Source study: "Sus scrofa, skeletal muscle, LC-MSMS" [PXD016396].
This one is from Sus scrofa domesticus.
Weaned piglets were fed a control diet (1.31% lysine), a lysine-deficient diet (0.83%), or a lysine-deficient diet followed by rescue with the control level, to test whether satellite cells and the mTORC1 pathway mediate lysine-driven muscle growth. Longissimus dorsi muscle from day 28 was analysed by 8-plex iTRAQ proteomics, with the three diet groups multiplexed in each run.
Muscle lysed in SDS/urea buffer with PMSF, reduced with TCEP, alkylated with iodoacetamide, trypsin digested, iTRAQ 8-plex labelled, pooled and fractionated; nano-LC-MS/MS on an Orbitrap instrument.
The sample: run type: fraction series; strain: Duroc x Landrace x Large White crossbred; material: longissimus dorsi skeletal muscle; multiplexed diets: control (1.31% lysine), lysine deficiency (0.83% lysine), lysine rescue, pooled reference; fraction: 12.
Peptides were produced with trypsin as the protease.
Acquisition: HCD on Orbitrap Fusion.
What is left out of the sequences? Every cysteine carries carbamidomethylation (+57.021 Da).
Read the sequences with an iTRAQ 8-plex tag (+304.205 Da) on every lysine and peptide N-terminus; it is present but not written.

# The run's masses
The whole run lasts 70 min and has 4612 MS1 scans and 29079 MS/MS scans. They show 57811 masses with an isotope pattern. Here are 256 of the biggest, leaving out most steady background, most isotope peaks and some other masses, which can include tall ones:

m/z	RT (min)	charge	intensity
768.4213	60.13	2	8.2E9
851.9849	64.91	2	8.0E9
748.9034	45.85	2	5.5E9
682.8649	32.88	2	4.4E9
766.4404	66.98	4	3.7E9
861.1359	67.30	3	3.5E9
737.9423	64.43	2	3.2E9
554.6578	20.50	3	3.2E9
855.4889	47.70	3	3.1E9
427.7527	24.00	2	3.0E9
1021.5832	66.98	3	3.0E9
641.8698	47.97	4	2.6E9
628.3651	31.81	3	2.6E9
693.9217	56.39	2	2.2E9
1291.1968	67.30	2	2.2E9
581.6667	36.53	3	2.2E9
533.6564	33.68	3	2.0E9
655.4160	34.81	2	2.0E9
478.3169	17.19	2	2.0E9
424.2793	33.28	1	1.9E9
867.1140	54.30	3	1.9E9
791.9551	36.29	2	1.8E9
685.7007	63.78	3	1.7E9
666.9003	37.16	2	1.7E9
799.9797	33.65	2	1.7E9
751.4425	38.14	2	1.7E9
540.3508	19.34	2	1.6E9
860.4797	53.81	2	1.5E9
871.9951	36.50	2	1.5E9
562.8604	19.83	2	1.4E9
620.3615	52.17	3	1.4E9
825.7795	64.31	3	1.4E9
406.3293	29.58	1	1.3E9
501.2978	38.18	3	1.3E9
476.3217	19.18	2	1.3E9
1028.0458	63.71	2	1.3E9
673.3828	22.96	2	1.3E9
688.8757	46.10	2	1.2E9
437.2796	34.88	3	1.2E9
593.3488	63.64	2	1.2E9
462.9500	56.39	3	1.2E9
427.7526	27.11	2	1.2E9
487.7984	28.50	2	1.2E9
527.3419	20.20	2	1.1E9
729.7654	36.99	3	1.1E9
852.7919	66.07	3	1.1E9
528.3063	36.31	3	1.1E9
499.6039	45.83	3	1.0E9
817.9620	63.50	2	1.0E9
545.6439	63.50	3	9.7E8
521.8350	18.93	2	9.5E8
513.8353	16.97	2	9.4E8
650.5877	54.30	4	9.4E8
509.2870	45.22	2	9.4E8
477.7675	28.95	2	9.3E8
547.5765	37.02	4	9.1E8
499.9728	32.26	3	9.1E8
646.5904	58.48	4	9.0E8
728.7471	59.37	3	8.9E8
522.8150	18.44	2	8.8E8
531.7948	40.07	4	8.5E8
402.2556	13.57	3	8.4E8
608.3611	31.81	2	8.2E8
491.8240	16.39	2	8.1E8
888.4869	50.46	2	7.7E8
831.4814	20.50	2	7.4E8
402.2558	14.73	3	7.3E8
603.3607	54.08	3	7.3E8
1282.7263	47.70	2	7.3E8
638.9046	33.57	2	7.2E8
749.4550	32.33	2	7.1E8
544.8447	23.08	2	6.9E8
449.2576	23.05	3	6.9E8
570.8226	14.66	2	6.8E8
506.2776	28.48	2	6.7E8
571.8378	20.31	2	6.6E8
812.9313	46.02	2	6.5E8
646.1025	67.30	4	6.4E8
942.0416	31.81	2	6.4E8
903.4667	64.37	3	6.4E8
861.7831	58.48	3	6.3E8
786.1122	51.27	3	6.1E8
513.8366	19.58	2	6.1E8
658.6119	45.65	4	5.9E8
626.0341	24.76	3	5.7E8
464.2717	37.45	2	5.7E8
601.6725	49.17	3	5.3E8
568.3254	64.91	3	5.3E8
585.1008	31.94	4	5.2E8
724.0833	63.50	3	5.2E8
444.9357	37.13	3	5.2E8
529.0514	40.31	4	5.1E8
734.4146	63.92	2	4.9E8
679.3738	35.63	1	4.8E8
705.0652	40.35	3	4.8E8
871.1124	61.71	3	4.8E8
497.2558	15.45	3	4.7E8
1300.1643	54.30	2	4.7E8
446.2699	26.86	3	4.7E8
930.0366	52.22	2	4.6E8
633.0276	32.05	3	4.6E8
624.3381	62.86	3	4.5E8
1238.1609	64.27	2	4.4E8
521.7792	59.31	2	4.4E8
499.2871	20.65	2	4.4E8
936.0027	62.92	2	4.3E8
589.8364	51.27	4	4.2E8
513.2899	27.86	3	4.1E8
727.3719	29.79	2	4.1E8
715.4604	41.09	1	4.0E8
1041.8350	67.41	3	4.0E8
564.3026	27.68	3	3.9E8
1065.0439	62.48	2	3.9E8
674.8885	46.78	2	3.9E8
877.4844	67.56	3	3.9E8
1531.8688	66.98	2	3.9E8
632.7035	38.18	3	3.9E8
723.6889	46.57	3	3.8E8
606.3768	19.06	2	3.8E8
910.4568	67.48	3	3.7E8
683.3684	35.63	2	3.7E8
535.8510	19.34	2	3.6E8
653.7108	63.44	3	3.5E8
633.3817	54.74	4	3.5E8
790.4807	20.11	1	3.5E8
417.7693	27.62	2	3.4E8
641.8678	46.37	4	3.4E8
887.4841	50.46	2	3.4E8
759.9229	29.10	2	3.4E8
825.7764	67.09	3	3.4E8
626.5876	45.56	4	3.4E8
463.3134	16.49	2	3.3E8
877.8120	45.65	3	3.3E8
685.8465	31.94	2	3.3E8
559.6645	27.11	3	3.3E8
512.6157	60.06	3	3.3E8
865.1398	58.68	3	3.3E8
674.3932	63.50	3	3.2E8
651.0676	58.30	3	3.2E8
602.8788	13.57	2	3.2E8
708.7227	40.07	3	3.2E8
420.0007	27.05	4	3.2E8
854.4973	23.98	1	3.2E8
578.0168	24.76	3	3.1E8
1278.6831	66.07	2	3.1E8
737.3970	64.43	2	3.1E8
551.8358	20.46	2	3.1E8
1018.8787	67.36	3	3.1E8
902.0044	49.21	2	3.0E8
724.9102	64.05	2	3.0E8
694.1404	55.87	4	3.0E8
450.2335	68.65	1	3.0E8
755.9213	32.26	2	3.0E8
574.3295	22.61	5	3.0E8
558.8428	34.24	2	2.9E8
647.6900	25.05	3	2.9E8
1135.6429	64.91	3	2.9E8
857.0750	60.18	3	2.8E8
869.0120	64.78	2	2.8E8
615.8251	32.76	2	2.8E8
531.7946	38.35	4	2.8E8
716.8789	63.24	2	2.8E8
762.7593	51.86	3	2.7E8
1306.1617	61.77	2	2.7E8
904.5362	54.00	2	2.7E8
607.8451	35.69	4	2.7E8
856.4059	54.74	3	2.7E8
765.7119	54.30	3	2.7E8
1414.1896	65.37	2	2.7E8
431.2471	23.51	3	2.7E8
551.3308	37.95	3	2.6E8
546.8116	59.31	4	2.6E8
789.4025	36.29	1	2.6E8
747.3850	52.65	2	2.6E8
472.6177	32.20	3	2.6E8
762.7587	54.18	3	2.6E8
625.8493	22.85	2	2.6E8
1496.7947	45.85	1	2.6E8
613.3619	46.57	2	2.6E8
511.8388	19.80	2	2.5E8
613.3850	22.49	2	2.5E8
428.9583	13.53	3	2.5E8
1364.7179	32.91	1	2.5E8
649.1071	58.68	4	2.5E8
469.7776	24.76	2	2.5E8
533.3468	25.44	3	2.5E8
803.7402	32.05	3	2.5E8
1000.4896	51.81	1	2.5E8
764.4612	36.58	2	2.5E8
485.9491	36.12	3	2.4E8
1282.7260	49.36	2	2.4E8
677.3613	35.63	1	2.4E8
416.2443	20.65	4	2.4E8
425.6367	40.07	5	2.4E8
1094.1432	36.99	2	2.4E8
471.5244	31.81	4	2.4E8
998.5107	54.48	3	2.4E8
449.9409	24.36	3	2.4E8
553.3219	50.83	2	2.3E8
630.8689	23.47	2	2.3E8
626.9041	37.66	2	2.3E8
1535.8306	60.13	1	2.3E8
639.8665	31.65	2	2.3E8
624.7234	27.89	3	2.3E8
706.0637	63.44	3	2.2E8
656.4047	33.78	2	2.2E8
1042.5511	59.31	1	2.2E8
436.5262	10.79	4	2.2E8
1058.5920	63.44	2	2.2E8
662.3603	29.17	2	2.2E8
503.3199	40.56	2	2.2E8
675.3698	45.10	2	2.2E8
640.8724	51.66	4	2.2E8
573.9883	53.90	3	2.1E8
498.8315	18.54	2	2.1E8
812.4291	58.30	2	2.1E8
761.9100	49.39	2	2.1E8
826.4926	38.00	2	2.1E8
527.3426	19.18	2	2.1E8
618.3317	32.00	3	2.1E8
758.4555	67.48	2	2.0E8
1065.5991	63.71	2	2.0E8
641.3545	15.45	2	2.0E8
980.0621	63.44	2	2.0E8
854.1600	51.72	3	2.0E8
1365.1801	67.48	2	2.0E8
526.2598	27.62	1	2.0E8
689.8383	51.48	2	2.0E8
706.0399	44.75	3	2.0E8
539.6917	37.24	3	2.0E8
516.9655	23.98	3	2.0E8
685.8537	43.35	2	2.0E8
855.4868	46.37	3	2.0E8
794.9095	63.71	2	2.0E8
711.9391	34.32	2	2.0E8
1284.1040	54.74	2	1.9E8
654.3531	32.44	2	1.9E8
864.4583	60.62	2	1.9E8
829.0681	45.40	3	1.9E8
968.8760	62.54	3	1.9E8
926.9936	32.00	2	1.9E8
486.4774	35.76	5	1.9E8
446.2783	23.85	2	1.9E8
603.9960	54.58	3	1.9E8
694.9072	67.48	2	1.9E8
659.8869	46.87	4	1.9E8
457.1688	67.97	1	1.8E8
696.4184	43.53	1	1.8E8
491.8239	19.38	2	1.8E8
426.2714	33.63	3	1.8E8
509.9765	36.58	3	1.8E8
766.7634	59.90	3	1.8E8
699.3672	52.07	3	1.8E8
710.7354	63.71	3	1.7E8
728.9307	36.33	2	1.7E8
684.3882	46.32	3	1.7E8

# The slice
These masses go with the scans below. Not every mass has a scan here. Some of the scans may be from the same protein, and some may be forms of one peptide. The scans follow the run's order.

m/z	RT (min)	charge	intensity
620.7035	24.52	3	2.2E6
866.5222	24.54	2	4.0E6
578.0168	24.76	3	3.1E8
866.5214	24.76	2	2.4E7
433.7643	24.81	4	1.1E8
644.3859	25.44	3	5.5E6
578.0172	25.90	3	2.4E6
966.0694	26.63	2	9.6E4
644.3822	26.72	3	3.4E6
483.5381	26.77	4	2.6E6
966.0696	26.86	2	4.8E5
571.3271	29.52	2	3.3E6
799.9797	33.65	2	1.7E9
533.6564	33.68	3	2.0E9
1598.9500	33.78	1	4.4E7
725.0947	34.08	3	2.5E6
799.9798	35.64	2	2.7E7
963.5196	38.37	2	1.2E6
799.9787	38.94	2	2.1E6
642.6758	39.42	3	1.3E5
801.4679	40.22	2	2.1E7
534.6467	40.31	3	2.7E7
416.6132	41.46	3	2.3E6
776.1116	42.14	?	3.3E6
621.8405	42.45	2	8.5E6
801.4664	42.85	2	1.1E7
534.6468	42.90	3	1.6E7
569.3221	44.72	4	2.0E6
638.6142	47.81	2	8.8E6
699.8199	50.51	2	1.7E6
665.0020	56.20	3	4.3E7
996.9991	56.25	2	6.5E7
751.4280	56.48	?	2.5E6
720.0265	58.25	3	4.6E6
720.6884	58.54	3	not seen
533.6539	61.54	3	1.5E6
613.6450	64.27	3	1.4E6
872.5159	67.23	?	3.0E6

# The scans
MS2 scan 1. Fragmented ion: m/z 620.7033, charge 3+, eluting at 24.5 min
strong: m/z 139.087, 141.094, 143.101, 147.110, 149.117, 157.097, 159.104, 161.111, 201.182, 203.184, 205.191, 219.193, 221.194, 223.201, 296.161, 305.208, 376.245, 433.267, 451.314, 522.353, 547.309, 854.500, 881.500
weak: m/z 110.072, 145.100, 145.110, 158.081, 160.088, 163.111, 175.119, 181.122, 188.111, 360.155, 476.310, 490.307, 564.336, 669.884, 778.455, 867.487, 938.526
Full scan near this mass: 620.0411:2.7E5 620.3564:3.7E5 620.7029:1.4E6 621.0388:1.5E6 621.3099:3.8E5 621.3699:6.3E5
Best hit: QNKPFDAK 98%
Ion assignments: [(305.208, "tag ion"), (433.267, "b(1)"), (451.314, "y(1)"), (490.307, "b(3)++"), (522.353, "y(2)"), (547.309, "b(2)"), (669.884, "b(6)++"), (881.500, "y(5)")]

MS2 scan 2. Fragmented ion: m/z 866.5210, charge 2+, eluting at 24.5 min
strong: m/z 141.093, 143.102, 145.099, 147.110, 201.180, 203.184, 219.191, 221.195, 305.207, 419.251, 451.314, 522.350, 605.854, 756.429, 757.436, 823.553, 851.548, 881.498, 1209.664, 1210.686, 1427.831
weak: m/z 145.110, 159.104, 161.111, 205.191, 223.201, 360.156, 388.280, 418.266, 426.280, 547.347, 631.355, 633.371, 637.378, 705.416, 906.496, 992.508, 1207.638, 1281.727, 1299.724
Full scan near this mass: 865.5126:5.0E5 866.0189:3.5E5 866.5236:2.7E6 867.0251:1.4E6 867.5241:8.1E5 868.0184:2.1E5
Compared with scan 1, the neutral mass is about 128.06 Da lighter. The two peak together, so the shorter may have broken off the longer in the ion source. The peaks in common include scan 1's y(1), y(2) and y(5). Moved by the same mass, divided by the ion's charge: scan 1's b(2) to 419.251 (b(1) here), b(6)++ to 605.854 (b(5)++ here).
Best hit: NKPFDAK 98%
Ion assignments: [(305.207, "tag ion"), (419.251, "b(1)"), (451.314, "y(1)"), (522.350, "y(2)"), (605.854, "b(5)++"), (637.378, "y(3)"), (823.553, "a(2)"), (851.548, "b(2)"), (881.498, "y(5)"), (1210.686, "b(5)"), (1281.727, "b(6)")]

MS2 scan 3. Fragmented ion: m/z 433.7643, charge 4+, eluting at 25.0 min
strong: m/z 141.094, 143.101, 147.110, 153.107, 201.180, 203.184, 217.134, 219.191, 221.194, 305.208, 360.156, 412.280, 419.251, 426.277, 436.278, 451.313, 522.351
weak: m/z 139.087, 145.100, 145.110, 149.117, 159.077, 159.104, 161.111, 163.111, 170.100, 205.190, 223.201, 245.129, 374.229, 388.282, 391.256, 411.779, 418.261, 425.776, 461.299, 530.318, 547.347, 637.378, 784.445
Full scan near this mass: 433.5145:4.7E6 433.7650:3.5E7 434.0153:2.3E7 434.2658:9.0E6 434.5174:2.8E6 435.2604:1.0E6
Same neutral mass as scan 2, at another charge and at about the same time. Recurring here: scan 2's b(1), y(1), y(2) and y(3).
Best hit: NKPFDAK 99%
Ion assignments: [(305.208, "tag ion"), (391.256, "a(1)"), (419.251, "b(1)"), (426.277, "b(2)++"), (451.313, "y(1)"), (522.351, "y(2)"), (637.378, "y(3)"), (784.445, "y(4)")]

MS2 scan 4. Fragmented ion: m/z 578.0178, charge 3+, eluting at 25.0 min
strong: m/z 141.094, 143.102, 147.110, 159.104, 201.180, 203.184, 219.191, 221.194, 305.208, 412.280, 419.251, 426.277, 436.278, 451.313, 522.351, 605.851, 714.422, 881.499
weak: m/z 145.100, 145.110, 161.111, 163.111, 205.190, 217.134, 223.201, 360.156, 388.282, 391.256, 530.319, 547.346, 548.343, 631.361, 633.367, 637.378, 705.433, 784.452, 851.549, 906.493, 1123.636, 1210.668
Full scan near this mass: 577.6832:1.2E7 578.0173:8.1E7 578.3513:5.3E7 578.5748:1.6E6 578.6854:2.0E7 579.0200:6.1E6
The same neutral mass as scan 3, in a different charge state and at about the same time. Recurring here: scan 3's b(1), b(2)++, y(1), y(2), y(3) and y(4).
Best hit: NKPFDAK 99%
Ion assignments: [(305.208, "tag ion"), (360.156, "int PFD"), (391.256, "a(1)"), (419.251, "b(1)"), (426.277, "b(2)++"), (451.313, "y(1)"), (522.351, "y(2)"), (548.343, "b(4)++"), (605.851, "b(5)++"), (637.378, "y(3)"), (784.452, "y(4)"), (851.549, "b(2)"), (881.499, "y(5)")]

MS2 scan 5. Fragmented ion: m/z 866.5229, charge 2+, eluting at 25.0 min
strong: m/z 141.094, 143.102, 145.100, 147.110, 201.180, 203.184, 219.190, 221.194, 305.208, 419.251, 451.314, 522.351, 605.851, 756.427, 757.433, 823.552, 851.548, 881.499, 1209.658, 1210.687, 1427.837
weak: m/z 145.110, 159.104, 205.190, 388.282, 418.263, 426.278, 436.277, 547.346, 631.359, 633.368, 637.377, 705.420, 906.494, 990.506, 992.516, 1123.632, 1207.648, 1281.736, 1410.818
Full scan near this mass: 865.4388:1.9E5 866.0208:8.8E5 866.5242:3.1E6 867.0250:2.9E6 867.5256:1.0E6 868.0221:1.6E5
Same neutral mass as scan 4, in a different charge state and at about the same time. The peaks in common include that scan's b(1), b(2), b(5)++, y(1), y(2), y(3) and y(5).
Best hit: NKPFDAK 98%
Ion assignments: [(305.208, "tag ion"), (419.251, "b(1)"), (451.314, "y(1)"), (522.351, "y(2)"), (605.851, "b(5)++"), (637.377, "y(3)"), (823.552, "a(2)"), (851.548, "b(2)"), (881.499, "y(5)"), (1210.687, "b(5)"), (1281.736, "b(6)")]

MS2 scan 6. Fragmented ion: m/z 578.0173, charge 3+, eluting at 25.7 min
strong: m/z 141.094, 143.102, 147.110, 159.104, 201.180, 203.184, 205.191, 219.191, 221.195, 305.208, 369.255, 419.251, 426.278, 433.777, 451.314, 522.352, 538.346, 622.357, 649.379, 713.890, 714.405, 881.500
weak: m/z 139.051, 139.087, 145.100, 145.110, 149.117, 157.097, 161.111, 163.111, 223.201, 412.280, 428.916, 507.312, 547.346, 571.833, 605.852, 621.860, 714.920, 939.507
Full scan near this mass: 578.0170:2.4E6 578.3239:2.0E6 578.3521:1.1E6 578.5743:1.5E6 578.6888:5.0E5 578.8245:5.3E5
The same neutral mass as scan 5, in a different charge state. The peaks in common include scan 5's b(1), b(5)++, y(1), y(2) and y(5).
Best hit: NKPFDAK 60%
Ion assignments: [(305.208, "tag ion"), (419.251, "b(1)"), (426.278, "b(2)++"), (451.314, "y(1)"), (522.352, "y(2)"), (605.852, "b(5)++"), (881.500, "y(5)")]

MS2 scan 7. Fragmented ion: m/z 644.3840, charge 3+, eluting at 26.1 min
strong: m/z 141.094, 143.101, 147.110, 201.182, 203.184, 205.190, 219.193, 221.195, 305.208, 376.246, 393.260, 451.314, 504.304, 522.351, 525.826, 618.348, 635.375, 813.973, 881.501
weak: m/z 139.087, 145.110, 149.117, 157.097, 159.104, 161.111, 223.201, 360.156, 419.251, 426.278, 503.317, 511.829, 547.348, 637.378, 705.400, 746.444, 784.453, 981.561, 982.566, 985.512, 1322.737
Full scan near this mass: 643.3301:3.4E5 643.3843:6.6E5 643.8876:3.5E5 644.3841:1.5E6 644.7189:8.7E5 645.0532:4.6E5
Relative to scan 1, this peptide measures about 71.04 Da heavier. Recurring here: that scan's y(1), y(2) and y(5). Moved by the same mass, divided by the ion's charge: that scan's b(1) to 504.304 (b(2) here), b(2) to 618.348 (b(3) here), b(3)++ to 525.826 (b(4)++ here), b(6)++ to 705.400 (b(7)++ here).
Best hit: AQNKPFDAK 99%
Ion assignments: [(305.208, "tag ion"), (376.246, "b(1)"), (451.314, "y(1)"), (504.304, "b(2)"), (522.351, "y(2)"), (525.826, "b(4)++"), (618.348, "b(3)"), (637.378, "y(3)"), (705.400, "b(7)++"), (784.453, "y(4)"), (881.501, "y(5)")]

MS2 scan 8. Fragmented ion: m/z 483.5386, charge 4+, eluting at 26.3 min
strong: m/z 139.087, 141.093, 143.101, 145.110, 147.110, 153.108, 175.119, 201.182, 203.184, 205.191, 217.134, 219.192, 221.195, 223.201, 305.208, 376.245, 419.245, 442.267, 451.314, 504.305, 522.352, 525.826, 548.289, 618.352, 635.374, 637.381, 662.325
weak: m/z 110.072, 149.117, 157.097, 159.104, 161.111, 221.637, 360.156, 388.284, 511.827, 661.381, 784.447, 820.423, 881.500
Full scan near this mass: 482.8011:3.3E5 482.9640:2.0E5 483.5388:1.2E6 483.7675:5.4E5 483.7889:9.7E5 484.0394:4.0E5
The same neutral mass as scan 7, in a different charge state and at about the same time. The peaks in common include that scan's b(2), b(3), b(4)++, y(1), y(2), y(3), y(4) and y(5).
Best hit: AQNKPFDAK 99%
Ion assignments: [(360.156, "int PFD"), (376.245, "b(1)"), (451.314, "y(1)"), (504.305, "b(2)"), (522.352, "y(2)"), (525.826, "b(4)++"), (618.352, "b(3)"), (637.381, "y(3)"), (784.447, "y(4)"), (881.500, "y(5)")]

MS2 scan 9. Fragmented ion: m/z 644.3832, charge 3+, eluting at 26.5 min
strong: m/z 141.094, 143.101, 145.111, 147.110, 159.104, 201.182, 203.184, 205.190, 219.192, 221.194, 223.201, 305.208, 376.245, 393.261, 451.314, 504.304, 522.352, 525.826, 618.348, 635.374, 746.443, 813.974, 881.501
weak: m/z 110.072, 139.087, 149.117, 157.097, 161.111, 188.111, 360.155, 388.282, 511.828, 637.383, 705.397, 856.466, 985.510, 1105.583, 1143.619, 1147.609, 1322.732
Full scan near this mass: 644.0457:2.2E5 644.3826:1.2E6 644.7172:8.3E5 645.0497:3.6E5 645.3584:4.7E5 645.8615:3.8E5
The same precursor as scan 7 and at about the same time. Shared peaks include scan 7's b(2), b(3), b(4)++, b(7)++, y(1), y(2), y(3) and y(5).
Best hit: AQNKPFDAK 99%
Ion assignments: [(305.208, "tag ion"), (360.155, "int PFD"), (376.245, "b(1)"), (451.314, "y(1)"), (504.304, "b(2)"), (522.352, "y(2)"), (525.826, "b(4)++"), (618.348, "b(3)"), (637.383, "y(3)"), (705.397, "b(7)++"), (881.501, "y(5)")]

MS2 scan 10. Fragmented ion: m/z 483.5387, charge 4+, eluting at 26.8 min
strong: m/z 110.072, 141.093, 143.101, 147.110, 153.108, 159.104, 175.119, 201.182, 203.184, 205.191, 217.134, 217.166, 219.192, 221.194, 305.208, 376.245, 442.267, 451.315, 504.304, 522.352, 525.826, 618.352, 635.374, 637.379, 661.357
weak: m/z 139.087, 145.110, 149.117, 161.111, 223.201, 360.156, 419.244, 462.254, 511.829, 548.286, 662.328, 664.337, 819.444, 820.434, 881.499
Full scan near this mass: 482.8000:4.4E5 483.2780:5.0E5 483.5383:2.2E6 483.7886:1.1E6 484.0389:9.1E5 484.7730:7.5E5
Same precursor as scan 8 and at about the same time. The peaks in common include scan 8's b(1), b(2), b(3), b(4)++, y(1), y(2), y(3) and y(5).
Best hit: AQNKPFDAK 99%
Ion assignments: [(305.208, "tag ion"), (360.156, "int PFD"), (376.245, "b(1)"), (451.315, "y(1)"), (504.304, "b(2)"), (522.352, "y(2)"), (525.826, "b(4)++"), (618.352, "b(3)"), (637.379, "y(3)"), (881.499, "y(5)")]

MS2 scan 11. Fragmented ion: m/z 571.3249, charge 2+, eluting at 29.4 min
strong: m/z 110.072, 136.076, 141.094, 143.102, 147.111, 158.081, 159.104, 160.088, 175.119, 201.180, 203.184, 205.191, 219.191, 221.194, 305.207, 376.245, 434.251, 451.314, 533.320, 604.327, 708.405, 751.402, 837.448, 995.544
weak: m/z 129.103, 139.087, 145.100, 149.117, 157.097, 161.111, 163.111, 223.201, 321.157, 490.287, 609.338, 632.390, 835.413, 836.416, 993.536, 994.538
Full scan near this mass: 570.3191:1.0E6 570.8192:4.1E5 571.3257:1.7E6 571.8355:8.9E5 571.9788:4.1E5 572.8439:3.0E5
Best hit: EVVTAYR 95%
Ion assignments: [(136.076, "immonium Y"), (175.119, "y(1)"), (321.157, "y(2)-NH3"), (434.251, "b(1)"), (533.320, "b(2)"), (609.338, "y(5)"), (632.390, "b(3)"), (708.405, "y(6)")]

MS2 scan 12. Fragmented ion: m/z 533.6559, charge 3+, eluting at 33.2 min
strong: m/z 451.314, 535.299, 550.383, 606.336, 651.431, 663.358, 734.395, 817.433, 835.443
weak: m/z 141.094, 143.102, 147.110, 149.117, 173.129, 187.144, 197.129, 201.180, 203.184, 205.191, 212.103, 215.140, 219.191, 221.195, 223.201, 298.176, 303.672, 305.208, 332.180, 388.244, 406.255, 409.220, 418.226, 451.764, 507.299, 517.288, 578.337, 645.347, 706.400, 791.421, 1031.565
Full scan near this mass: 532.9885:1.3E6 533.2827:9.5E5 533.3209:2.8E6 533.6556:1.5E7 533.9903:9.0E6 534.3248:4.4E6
Best hit: TEAGATLTVK 99%
Ion assignments: [(187.144, "int TL-CO"), (197.129, "int TL-H2O"), (215.140, "int TL"), (406.255, "b(1)"), (451.314, "y(1)"), (517.288, "b(2)-H2O"), (535.299, "b(2)"), (550.383, "y(2)"), (578.337, "a(3)"), (606.336, "b(3)"), (645.347, "b(4)-H2O"), (651.431, "y(3)"), (663.358, "b(4)"), (706.400, "a(5)"), (734.395, "b(5)"), (817.433, "b(6)-H2O"), (835.443, "b(6)"), (1031.565, "b(8)-H2O")]

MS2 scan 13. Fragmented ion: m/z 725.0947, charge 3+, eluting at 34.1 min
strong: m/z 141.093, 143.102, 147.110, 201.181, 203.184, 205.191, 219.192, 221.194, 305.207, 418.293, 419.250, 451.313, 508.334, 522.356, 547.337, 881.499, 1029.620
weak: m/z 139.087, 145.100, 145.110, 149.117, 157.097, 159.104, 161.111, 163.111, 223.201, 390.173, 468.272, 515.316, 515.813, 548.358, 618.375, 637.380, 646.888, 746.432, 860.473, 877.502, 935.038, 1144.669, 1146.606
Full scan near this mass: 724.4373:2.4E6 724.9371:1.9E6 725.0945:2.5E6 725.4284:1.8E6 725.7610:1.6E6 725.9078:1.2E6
Relative to scan 7, this peptide measures about 242.13 Da heavier. Recurring here: that scan's y(1), y(2), y(3) and y(5). Shifted by that mass, divided by the ion's charge: scan 7's b(1) to 618.375 (b(3) here), b(2) to 746.432 (b(4) here), b(3) to 860.473 (b(5) here), b(4)++ to 646.888 (b(6)++ here).
Best hit: IEAQNKPFDAK 99%
Ion assignments: [(418.293, "b(1)"), (451.313, "y(1)"), (522.356, "y(2)"), (547.337, "b(2)"), (618.375, "b(3)"), (637.380, "y(3)"), (646.888, "b(6)++"), (746.432, "b(4)"), (860.473, "b(5)"), (881.499, "y(5)")]

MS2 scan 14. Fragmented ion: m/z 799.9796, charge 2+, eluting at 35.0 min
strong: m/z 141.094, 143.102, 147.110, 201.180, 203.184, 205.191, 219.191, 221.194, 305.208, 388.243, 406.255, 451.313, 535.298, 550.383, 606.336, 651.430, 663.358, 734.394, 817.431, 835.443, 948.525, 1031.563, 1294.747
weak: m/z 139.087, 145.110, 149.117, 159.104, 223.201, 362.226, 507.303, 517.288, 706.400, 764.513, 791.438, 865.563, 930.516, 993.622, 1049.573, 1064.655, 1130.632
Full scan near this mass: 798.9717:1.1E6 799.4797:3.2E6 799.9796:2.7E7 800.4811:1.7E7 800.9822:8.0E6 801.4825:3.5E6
The same neutral mass as scan 12, in a different charge state, but 2 min later. Recurring here: that scan's b(2), b(3), b(4), b(5), b(6), y(1), y(2) and y(3).
Best hit: TEAGATLTVK 99%
Ion assignments: [(406.255, "b(1)"), (451.313, "y(1)"), (507.303, "a(2)"), (517.288, "b(2)-H2O"), (535.298, "b(2)"), (550.383, "y(2)"), (606.336, "b(3)"), (651.430, "y(3)"), (663.358, "b(4)"), (706.400, "a(5)"), (734.394, "b(5)"), (764.513, "y(4)"), (817.431, "b(6)-H2O"), (835.443, "b(6)"), (865.563, "y(5)"), (930.516, "b(7)-H2O"), (948.525, "b(7)"), (993.622, "y(7)"), (1031.563, "b(8)-H2O"), (1049.573, "b(8)"), (1064.655, "y(8)"), (1130.632, "b(9)-H2O")]

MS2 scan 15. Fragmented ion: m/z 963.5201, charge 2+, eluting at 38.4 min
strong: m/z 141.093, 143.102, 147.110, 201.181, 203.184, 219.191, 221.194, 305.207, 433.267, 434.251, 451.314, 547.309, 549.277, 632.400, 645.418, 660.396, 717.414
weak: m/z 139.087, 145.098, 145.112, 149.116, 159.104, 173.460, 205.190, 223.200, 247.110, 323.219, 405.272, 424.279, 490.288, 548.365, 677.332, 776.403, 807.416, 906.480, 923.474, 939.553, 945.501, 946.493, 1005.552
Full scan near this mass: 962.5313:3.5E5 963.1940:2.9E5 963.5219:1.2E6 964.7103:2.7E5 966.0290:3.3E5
Best hit: EDQVFPM[Oxidation]NPPK 99%
Ion assignments: [(305.207, "tag ion"), (434.251, "b(1)"), (451.314, "y(1)"), (548.365, "y(2)"), (549.277, "b(2)"), (645.418, "y(3)"), (677.332, "b(3)"), (776.403, "b(4)"), (923.474, "b(5)"), (939.553, "y(6)-CH4SO")]

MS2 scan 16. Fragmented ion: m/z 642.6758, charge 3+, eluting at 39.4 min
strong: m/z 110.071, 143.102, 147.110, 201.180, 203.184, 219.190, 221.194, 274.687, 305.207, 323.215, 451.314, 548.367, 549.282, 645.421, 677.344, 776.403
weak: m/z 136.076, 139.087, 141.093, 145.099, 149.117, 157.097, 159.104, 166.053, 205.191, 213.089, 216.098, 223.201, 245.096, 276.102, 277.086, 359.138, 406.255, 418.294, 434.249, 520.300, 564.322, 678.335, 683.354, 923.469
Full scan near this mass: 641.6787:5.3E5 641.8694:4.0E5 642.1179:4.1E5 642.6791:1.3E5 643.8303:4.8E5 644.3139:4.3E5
Same neutral mass as scan 15, in a different charge state. The peaks in common include scan 15's b(1), b(2), b(3), b(4), b(5), y(1), y(2) and y(3).
Best hit: EDQVFPM[Oxidation]NPPK 99%
Ion assignments: [(245.096, "int PM[Oxidation]"), (274.687, "y(2)++"), (323.215, "y(3)++"), (359.138, "int PM[Oxidation]N"), (406.255, "a(1)"), (434.249, "b(1)"), (451.314, "y(1)"), (548.367, "y(2)"), (549.282, "b(2)"), (645.421, "y(3)"), (677.344, "b(3)"), (776.403, "b(4)"), (923.469, "b(5)")]

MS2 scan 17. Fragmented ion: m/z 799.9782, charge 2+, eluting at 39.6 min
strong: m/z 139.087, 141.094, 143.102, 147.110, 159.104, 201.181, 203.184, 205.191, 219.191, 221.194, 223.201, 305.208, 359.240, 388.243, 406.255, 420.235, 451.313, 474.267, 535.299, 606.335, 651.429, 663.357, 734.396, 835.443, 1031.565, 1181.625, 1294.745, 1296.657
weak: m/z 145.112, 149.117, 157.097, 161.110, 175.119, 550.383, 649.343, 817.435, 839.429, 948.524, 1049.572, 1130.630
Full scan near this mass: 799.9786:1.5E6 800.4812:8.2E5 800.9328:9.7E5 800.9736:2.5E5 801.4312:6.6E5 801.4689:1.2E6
Same precursor as scan 14, but 5 min later. Shared peaks include that scan's b(4), b(5), b(6), b(7), b(8), y(1), y(2) and y(3).
Best hit: TEAGATLTVK 99%
Ion assignments: [(305.208, "tag ion"), (406.255, "b(1)"), (451.313, "y(1)"), (535.299, "b(2)"), (550.383, "y(2)"), (606.335, "b(3)"), (651.429, "y(3)"), (663.357, "b(4)"), (734.396, "b(5)"), (817.435, "b(6)-H2O"), (835.443, "b(6)"), (948.524, "b(7)"), (1031.565, "b(8)-H2O"), (1049.572, "b(8)"), (1130.630, "b(9)-H2O")]

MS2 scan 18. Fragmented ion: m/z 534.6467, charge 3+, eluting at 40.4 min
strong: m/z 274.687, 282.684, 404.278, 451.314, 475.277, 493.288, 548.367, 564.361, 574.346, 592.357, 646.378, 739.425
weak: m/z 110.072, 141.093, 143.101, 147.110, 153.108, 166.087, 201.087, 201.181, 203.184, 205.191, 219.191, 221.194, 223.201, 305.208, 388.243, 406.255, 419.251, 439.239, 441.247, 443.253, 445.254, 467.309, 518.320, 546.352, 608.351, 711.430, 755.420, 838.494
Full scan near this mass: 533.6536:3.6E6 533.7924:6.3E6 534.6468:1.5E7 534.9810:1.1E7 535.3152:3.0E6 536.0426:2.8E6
Best hit: TSVFVAEP[Oxidation]K 75%
Ion assignments: [(201.087, "int AE"), (282.684, "y(2)++"), (305.208, "tag ion"), (406.255, "b(1)"), (451.314, "y(1)"), (475.277, "b(2)-H2O"), (493.288, "b(2)"), (546.352, "y(2)-H2O"), (564.361, "y(2)"), (574.346, "b(3)-H2O"), (592.357, "b(3)"), (711.430, "a(4)"), (739.425, "b(4)"), (838.494, "b(5)")]

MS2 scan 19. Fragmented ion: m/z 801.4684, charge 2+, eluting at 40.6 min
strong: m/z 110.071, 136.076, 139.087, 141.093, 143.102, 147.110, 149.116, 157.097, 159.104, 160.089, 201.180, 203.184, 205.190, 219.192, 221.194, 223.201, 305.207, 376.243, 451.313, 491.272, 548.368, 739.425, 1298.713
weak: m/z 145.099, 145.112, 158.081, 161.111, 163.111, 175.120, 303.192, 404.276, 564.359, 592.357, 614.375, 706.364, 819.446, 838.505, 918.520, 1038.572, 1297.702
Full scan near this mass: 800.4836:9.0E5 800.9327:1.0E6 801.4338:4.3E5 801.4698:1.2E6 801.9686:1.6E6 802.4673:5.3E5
Best hit: TSVFVAEP[Oxidation]K 40%
Ion assignments: [(451.313, "y(1)"), (564.359, "y(2)"), (592.357, "b(3)"), (739.425, "b(4)"), (838.505, "b(5)"), (1038.572, "b(7)")]

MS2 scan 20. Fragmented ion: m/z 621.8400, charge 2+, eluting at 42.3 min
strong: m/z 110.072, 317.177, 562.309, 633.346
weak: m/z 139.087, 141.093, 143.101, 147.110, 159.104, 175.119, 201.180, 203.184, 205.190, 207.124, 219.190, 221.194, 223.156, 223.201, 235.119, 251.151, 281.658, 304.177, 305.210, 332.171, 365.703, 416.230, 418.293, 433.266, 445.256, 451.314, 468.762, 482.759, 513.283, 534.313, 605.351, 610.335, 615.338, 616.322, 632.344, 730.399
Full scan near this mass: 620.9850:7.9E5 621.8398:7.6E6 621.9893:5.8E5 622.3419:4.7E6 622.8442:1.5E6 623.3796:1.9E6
Best hit: QEAPPHIF 99%
Ion assignments: [(110.072, "immonium H"), (207.124, "int PH-CO"), (223.156, "int HI-CO"), (235.119, "int PH"), (251.151, "int HI"), (305.210, "tag ion"), (332.171, "int PPH"), (416.230, "y(3)"), (433.266, "b(1)"), (445.256, "int PPHI"), (482.759, "b(6)++"), (513.283, "y(4)"), (534.313, "a(2)"), (562.309, "b(2)"), (605.351, "a(3)"), (610.335, "y(5)"), (615.338, "b(3)-H2O"), (616.322, "b(3)-NH3"), (633.346, "b(3)"), (730.399, "b(4)")]

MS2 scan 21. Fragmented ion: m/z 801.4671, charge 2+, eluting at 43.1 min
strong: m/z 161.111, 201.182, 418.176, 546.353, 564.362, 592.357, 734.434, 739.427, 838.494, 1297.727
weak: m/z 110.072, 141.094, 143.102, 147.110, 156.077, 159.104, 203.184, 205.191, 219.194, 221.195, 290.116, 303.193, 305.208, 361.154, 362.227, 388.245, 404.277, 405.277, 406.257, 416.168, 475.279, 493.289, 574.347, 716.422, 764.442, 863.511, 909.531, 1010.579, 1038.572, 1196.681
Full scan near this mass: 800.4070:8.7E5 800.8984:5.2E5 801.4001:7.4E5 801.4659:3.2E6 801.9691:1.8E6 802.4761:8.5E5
Best hit: TSVFVAEP[Oxidation]K 90%
Ion assignments: [(406.257, "b(1)"), (475.279, "b(2)-H2O"), (493.289, "b(2)"), (546.353, "y(2)-H2O"), (564.362, "y(2)"), (574.347, "b(3)-H2O"), (592.357, "b(3)"), (739.427, "b(4)"), (764.442, "y(4)"), (838.494, "b(5)"), (863.511, "y(5)"), (909.531, "b(6)"), (1010.579, "y(6)"), (1038.572, "b(7)"), (1196.681, "y(8)")]

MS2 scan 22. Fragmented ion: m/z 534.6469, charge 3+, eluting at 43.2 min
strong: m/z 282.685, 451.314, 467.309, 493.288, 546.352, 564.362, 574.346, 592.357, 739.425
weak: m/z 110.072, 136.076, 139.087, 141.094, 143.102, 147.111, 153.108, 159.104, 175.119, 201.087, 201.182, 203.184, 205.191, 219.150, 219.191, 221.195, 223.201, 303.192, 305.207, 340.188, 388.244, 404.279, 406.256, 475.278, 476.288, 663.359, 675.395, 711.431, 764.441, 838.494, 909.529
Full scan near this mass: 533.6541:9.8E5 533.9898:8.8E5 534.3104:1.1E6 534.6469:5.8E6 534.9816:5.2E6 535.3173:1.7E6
The same neutral mass as scan 21, in a different charge state and at about the same time. Recurring here: scan 21's b(1), b(2), b(3), b(4), b(5), b(6), y(2) and y(4).
Best hit: TSVFVAEP[Oxidation]K 90%
Ion assignments: [(201.087, "int AE"), (282.685, "y(2)++"), (406.256, "b(1)"), (451.314, "y(1)"), (475.278, "b(2)-H2O"), (493.288, "b(2)"), (546.352, "y(2)-H2O"), (564.362, "y(2)"), (574.346, "b(3)-H2O"), (592.357, "b(3)"), (675.395, "y(3)-H2O"), (711.431, "a(4)"), (739.425, "b(4)"), (764.441, "y(4)"), (838.494, "b(5)"), (909.529, "b(6)")]

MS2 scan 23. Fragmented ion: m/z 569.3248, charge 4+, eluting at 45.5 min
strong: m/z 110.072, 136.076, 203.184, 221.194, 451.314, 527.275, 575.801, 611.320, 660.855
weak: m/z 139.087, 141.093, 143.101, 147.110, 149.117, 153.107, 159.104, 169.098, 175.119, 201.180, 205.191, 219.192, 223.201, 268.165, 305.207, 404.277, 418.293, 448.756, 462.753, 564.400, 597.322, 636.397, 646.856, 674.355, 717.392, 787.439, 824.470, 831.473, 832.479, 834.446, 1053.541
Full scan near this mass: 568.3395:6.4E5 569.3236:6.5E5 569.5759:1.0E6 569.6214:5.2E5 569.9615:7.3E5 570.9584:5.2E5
Best hit: MTHLHEPAVLYNLK 99%
Ion assignments: [(110.072, "immonium H"), (136.076, "immonium Y"), (169.098, "int PA"), (268.165, "int PAV"), (451.314, "y(1)"), (462.753, "b(5)++"), (527.275, "b(6)++"), (564.400, "y(2)"), (575.801, "b(7)++"), (611.320, "b(8)++"), (660.855, "b(9)++"), (674.355, "b(3)"), (717.392, "b(10)++"), (787.439, "b(4)"), (824.470, "y(4)-NH3"), (1053.541, "b(6)")]

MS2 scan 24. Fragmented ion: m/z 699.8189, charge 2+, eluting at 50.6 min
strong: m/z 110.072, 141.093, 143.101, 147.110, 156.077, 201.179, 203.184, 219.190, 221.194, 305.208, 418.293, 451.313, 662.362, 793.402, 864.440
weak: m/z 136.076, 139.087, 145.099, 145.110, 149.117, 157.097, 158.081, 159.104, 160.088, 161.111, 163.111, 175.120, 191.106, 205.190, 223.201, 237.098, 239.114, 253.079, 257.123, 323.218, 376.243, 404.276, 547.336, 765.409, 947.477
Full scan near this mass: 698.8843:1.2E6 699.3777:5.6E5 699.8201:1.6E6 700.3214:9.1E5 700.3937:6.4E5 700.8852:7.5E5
Best hit: IEDMAM[Oxidation]MTH 35%; or LEDMAM[Oxidation]MTH 35%; or IEDMAMM[Oxidation]TH 30%
Ion assignments, assuming the first: [(110.072, "immonium H"), (156.077, "y(1)"), (239.114, "y(2)-H2O"), (257.123, "y(2)"), (305.208, "tag ion"), (418.293, "b(1)"), (547.336, "b(2)"), (662.362, "b(3)"), (765.409, "a(4)"), (793.402, "b(4)"), (864.440, "b(5)"), (947.477, "b(6)-CH4SO")]

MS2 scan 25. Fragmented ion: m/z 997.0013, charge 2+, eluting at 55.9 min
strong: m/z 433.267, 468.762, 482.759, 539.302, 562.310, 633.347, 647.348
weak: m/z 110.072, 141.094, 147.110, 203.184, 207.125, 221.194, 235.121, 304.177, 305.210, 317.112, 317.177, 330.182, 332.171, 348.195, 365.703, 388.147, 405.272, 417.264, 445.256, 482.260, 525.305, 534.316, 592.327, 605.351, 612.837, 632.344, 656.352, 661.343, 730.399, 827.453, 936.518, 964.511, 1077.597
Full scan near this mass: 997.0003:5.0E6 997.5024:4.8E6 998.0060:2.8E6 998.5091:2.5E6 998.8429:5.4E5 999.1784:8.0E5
Relative to scan 20, the neutral mass is about 750.32 Da heavier. Shared peaks include that scan's b(1), b(2), b(3) and b(4).
Best hit: QEAPPHIFSISDNAY 99%
Ion assignments: [(110.072, "immonium H"), (305.210, "tag ion"), (332.171, "int PPH"), (388.147, "int SDNA"), (405.272, "a(1)"), (433.267, "b(1)"), (445.256, "int PPHI"), (534.316, "a(2)"), (539.302, "b(7)++"), (562.310, "b(2)"), (605.351, "a(3)"), (612.837, "b(8)++"), (633.347, "b(3)"), (647.348, "b(9)-H2O++"), (656.352, "b(9)++"), (730.399, "b(4)"), (827.453, "b(5)"), (936.518, "a(6)"), (964.511, "b(6)"), (1077.597, "b(7)")]

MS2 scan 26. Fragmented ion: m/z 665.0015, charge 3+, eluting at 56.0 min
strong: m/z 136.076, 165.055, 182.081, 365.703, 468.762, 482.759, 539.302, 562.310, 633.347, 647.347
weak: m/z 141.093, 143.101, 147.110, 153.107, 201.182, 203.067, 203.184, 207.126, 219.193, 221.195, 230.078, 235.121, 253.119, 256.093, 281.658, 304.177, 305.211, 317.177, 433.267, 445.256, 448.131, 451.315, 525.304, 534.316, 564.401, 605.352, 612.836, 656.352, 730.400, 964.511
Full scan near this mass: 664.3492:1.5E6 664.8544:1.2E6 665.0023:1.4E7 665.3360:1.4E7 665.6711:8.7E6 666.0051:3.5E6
Same neutral mass as scan 25, in a different charge state and at about the same time. The peaks in common include that scan's b(1), b(2), b(3), b(4), b(6), b(7)++, b(8)++ and b(9)++.
Best hit: QEAPPHIFSISDNAY 99%
Ion assignments: [(136.076, "immonium Y"), (182.081, "y(1)"), (203.067, "int SD"), (230.078, "int DN"), (253.119, "y(2)"), (305.211, "tag ion"), (433.267, "b(1)"), (445.256, "int PPHI"), (482.759, "b(6)++"), (534.316, "a(2)"), (539.302, "b(7)++"), (562.310, "b(2)"), (605.352, "a(3)"), (612.836, "b(8)++"), (633.347, "b(3)"), (647.347, "b(9)-H2O++"), (656.352, "b(9)++"), (730.400, "b(4)"), (964.511, "b(6)")]

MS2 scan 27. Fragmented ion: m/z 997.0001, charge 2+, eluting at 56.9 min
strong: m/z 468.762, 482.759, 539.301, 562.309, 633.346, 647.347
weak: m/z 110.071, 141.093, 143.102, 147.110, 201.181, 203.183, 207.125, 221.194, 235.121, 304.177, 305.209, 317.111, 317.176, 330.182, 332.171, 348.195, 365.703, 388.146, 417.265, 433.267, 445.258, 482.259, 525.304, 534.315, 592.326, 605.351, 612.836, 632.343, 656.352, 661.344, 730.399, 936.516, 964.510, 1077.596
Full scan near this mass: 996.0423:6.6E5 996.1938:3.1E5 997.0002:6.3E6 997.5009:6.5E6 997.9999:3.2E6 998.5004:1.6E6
Same precursor as scan 25. The peaks in common include scan 25's b(2), b(3), b(4), b(6), b(7), b(7)++, b(8)++ and b(9)++.
Best hit: QEAPPHIFSISDNAY 99%
Ion assignments: [(110.071, "immonium H"), (305.209, "tag ion"), (332.171, "int PPH"), (388.146, "int SDNA"), (433.267, "b(1)"), (534.315, "a(2)"), (539.301, "b(7)++"), (562.309, "b(2)"), (605.351, "a(3)"), (612.836, "b(8)++"), (633.346, "b(3)"), (647.347, "b(9)-H2O++"), (656.352, "b(9)++"), (730.399, "b(4)"), (936.516, "a(6)"), (964.510, "b(6)"), (1077.596, "b(7)")]

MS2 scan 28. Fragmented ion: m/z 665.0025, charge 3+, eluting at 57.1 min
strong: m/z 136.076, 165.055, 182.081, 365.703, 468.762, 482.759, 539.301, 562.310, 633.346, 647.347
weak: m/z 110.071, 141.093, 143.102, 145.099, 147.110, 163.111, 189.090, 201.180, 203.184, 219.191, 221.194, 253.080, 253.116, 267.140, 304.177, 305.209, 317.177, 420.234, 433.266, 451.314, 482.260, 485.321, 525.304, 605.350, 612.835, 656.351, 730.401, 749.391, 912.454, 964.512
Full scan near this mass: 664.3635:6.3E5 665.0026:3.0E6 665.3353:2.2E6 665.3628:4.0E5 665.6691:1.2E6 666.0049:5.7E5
The same neutral mass as scan 27, in a different charge state and at about the same time. The peaks in common include that scan's b(1), b(2), b(3), b(4), b(6), b(7)++, b(8)++ and b(9)++.
Best hit: QEAPPHIFSISDNAY 99%
Ion assignments: [(110.071, "immonium H"), (136.076, "immonium Y"), (182.081, "y(1)"), (253.116, "y(2)"), (305.209, "tag ion"), (433.266, "b(1)"), (482.759, "b(6)++"), (539.301, "b(7)++"), (562.310, "b(2)"), (605.350, "a(3)"), (612.835, "b(8)++"), (633.346, "b(3)"), (647.347, "b(9)-H2O++"), (656.351, "b(9)++"), (730.401, "b(4)"), (964.512, "b(6)")]

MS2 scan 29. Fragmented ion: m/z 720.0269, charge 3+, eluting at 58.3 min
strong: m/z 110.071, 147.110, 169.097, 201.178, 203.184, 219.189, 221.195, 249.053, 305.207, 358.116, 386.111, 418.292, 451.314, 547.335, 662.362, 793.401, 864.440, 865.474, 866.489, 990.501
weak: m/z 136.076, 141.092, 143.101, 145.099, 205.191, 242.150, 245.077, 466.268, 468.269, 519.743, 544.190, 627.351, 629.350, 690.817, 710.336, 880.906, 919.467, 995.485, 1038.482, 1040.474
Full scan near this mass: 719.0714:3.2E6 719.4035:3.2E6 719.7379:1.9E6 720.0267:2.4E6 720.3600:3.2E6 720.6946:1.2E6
Best hit: IEDMAMM[Oxidation]THLHEPAVL 65%
Ion assignments: [(110.071, "immonium H"), (418.292, "b(1)"), (547.335, "b(2)"), (662.362, "b(3)"), (690.817, "b(9)++"), (793.401, "b(4)"), (864.440, "b(5)"), (995.485, "b(6)")]

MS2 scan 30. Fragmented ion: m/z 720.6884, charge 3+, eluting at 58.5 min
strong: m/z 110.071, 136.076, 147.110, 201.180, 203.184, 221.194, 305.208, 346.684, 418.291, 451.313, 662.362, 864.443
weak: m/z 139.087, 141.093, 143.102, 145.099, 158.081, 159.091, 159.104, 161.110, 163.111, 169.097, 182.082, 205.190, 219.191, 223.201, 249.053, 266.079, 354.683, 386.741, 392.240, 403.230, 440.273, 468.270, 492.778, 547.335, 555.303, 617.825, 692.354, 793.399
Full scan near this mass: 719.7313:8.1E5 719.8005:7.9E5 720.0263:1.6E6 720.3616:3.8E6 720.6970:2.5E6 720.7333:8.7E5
Best hit: IEDMAMM[Oxidation]THLHEPAVL isolated at M+2 20%; or IEDMAM[Oxidation]MTHLHEPAVL isolated at M+2 15%
Positional isomers that this scan does not fully resolve.
Ion assignments, assuming the first: [(110.071, "immonium H"), (305.208, "tag ion"), (418.291, "b(1)"), (547.335, "b(2)"), (662.362, "b(3)"), (793.399, "b(4)"), (864.443, "b(5)")]

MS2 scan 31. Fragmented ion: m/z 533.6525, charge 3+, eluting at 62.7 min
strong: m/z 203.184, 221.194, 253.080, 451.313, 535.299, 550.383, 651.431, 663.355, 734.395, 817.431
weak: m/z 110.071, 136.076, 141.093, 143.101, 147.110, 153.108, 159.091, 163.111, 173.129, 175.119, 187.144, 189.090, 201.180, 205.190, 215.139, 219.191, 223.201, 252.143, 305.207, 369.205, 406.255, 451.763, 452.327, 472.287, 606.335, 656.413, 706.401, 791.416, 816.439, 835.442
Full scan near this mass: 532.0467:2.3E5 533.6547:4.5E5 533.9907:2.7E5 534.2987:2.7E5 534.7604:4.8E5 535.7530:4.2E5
Same neutral mass as scan 17, at another charge, but 23 min later. Recurring here: that scan's b(2), b(3), b(4), b(5), b(6), y(1), y(2) and y(3).
Best hit: TEAGATLTVK 99%
Ion assignments: [(187.144, "int TL-CO"), (215.139, "int TL"), (406.255, "b(1)"), (451.313, "y(1)"), (535.299, "b(2)"), (550.383, "y(2)"), (606.335, "b(3)"), (651.431, "y(3)"), (663.355, "b(4)"), (706.401, "a(5)"), (734.395, "b(5)"), (817.431, "b(6)-H2O"), (835.442, "b(6)")]

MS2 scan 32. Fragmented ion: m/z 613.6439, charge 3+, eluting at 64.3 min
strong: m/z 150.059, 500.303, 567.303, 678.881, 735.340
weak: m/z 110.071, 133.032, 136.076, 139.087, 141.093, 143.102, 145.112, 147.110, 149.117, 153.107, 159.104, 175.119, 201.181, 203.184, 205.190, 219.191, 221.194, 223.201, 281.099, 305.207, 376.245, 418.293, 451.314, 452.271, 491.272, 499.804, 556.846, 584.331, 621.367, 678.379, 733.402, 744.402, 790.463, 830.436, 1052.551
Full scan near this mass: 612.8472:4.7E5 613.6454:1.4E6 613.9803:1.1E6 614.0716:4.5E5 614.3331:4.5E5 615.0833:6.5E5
Best hit: FDKIEDMAMM 99%
Ion assignments: [(150.059, "y(1)"), (281.099, "y(2)"), (452.271, "b(1)"), (500.303, "b(3)++"), (556.846, "b(4)++"), (567.303, "b(2)"), (621.367, "b(5)++"), (678.881, "b(6)++"), (744.402, "b(7)++")]

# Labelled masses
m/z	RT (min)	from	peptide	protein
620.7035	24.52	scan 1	QNKPFDAK	MYH1 (or a close relative)
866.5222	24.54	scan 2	NKPFDAK	MYH1 (or a close relative)
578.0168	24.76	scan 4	NKPFDAK	MYH1 (or a close relative)
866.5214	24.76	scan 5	NKPFDAK	MYH1 (or a close relative)
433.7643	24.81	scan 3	NKPFDAK	MYH1 (or a close relative)
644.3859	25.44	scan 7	AQNKPFDAK	MYH1 (or a close relative)
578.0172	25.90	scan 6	NKPFDAK (uncertain)	MYH1 (or a close relative), if the peptide is right
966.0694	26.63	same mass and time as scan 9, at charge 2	AQNKPFDAK	MYH1 (or a close relative)
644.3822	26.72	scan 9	AQNKPFDAK	MYH1 (or a close relative)
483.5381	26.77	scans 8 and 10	AQNKPFDAK	MYH1 (or a close relative)
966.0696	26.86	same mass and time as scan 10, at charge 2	AQNKPFDAK	MYH1 (or a close relative)
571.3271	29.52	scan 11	EVVTAYR	MYH1 (or a close relative)
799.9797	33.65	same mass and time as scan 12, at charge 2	TEAGATLTVK	MYH1 (or a close relative)
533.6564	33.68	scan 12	TEAGATLTVK	MYH1 (or a close relative)
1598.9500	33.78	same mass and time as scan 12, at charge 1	TEAGATLTVK	MYH1 (or a close relative)
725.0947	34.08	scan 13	IEAQNKPFDAK	MYH1 (or a close relative)
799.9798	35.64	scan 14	TEAGATLTVK	MYH1 (or a close relative)
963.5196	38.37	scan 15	EDQVFPM[Oxidation]NPPK	MYH1 (or a close relative)
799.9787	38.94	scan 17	TEAGATLTVK	MYH1 (or a close relative)
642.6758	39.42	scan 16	EDQVFPM[Oxidation]NPPK	MYH1 (or a close relative)
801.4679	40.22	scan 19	TSVFVAEP[Oxidation]K (only a guess)	MYH1 (or a close relative), if the peptide is right
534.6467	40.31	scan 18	TSVFVAEP[Oxidation]K (uncertain)	MYH1 (or a close relative), if the peptide is right
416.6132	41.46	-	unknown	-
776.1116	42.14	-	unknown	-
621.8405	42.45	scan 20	QEAPPHIF	MYH1 (or a close relative)
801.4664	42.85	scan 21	TSVFVAEP[Oxidation]K	MYH1 (or a close relative)
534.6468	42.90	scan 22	TSVFVAEP[Oxidation]K	MYH1 (or a close relative)
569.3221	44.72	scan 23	MTHLHEPAVLYNLK	MYH1 (or a close relative)
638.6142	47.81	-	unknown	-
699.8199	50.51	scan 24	IEDMAM[Oxidation]MTH (site uncertain)	MYH1 (or a close relative)
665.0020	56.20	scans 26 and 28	QEAPPHIFSISDNAY	MYH1 (or a close relative)
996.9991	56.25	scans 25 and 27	QEAPPHIFSISDNAY	MYH1 (or a close relative)
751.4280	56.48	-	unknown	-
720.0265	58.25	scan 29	IEDMAMM[Oxidation]THLHEPAVL (uncertain)	MYH1 (or a close relative), if the peptide is right
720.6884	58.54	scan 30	IEDMAMM[Oxidation]THLHEPAVL isolated at M+2 (only a guess)	MYH1 (or a close relative), if the peptide is right
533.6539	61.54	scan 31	TEAGATLTVK	MYH1 (or a close relative)
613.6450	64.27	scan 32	FDKIEDMAMM	MYH1 (or a close relative)
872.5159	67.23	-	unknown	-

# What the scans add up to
- Scans 1, 2, 3, 4, 5, 7, 8, 9, 10, 11, 12, 13, 14, 15, 16, 17, 20, 21, 22, 23, 24, 25, 26, 27, 28, 31 and 32: 13 peptides of Myosin-1 (MYH1, Q9TV61). These scans cover residues 25-44, 64-107, 138-144 and 149-163 of its 1939 residues. Each could also come from a close relative. Scans 6, 18, 19, 29 and 30 may belong here too.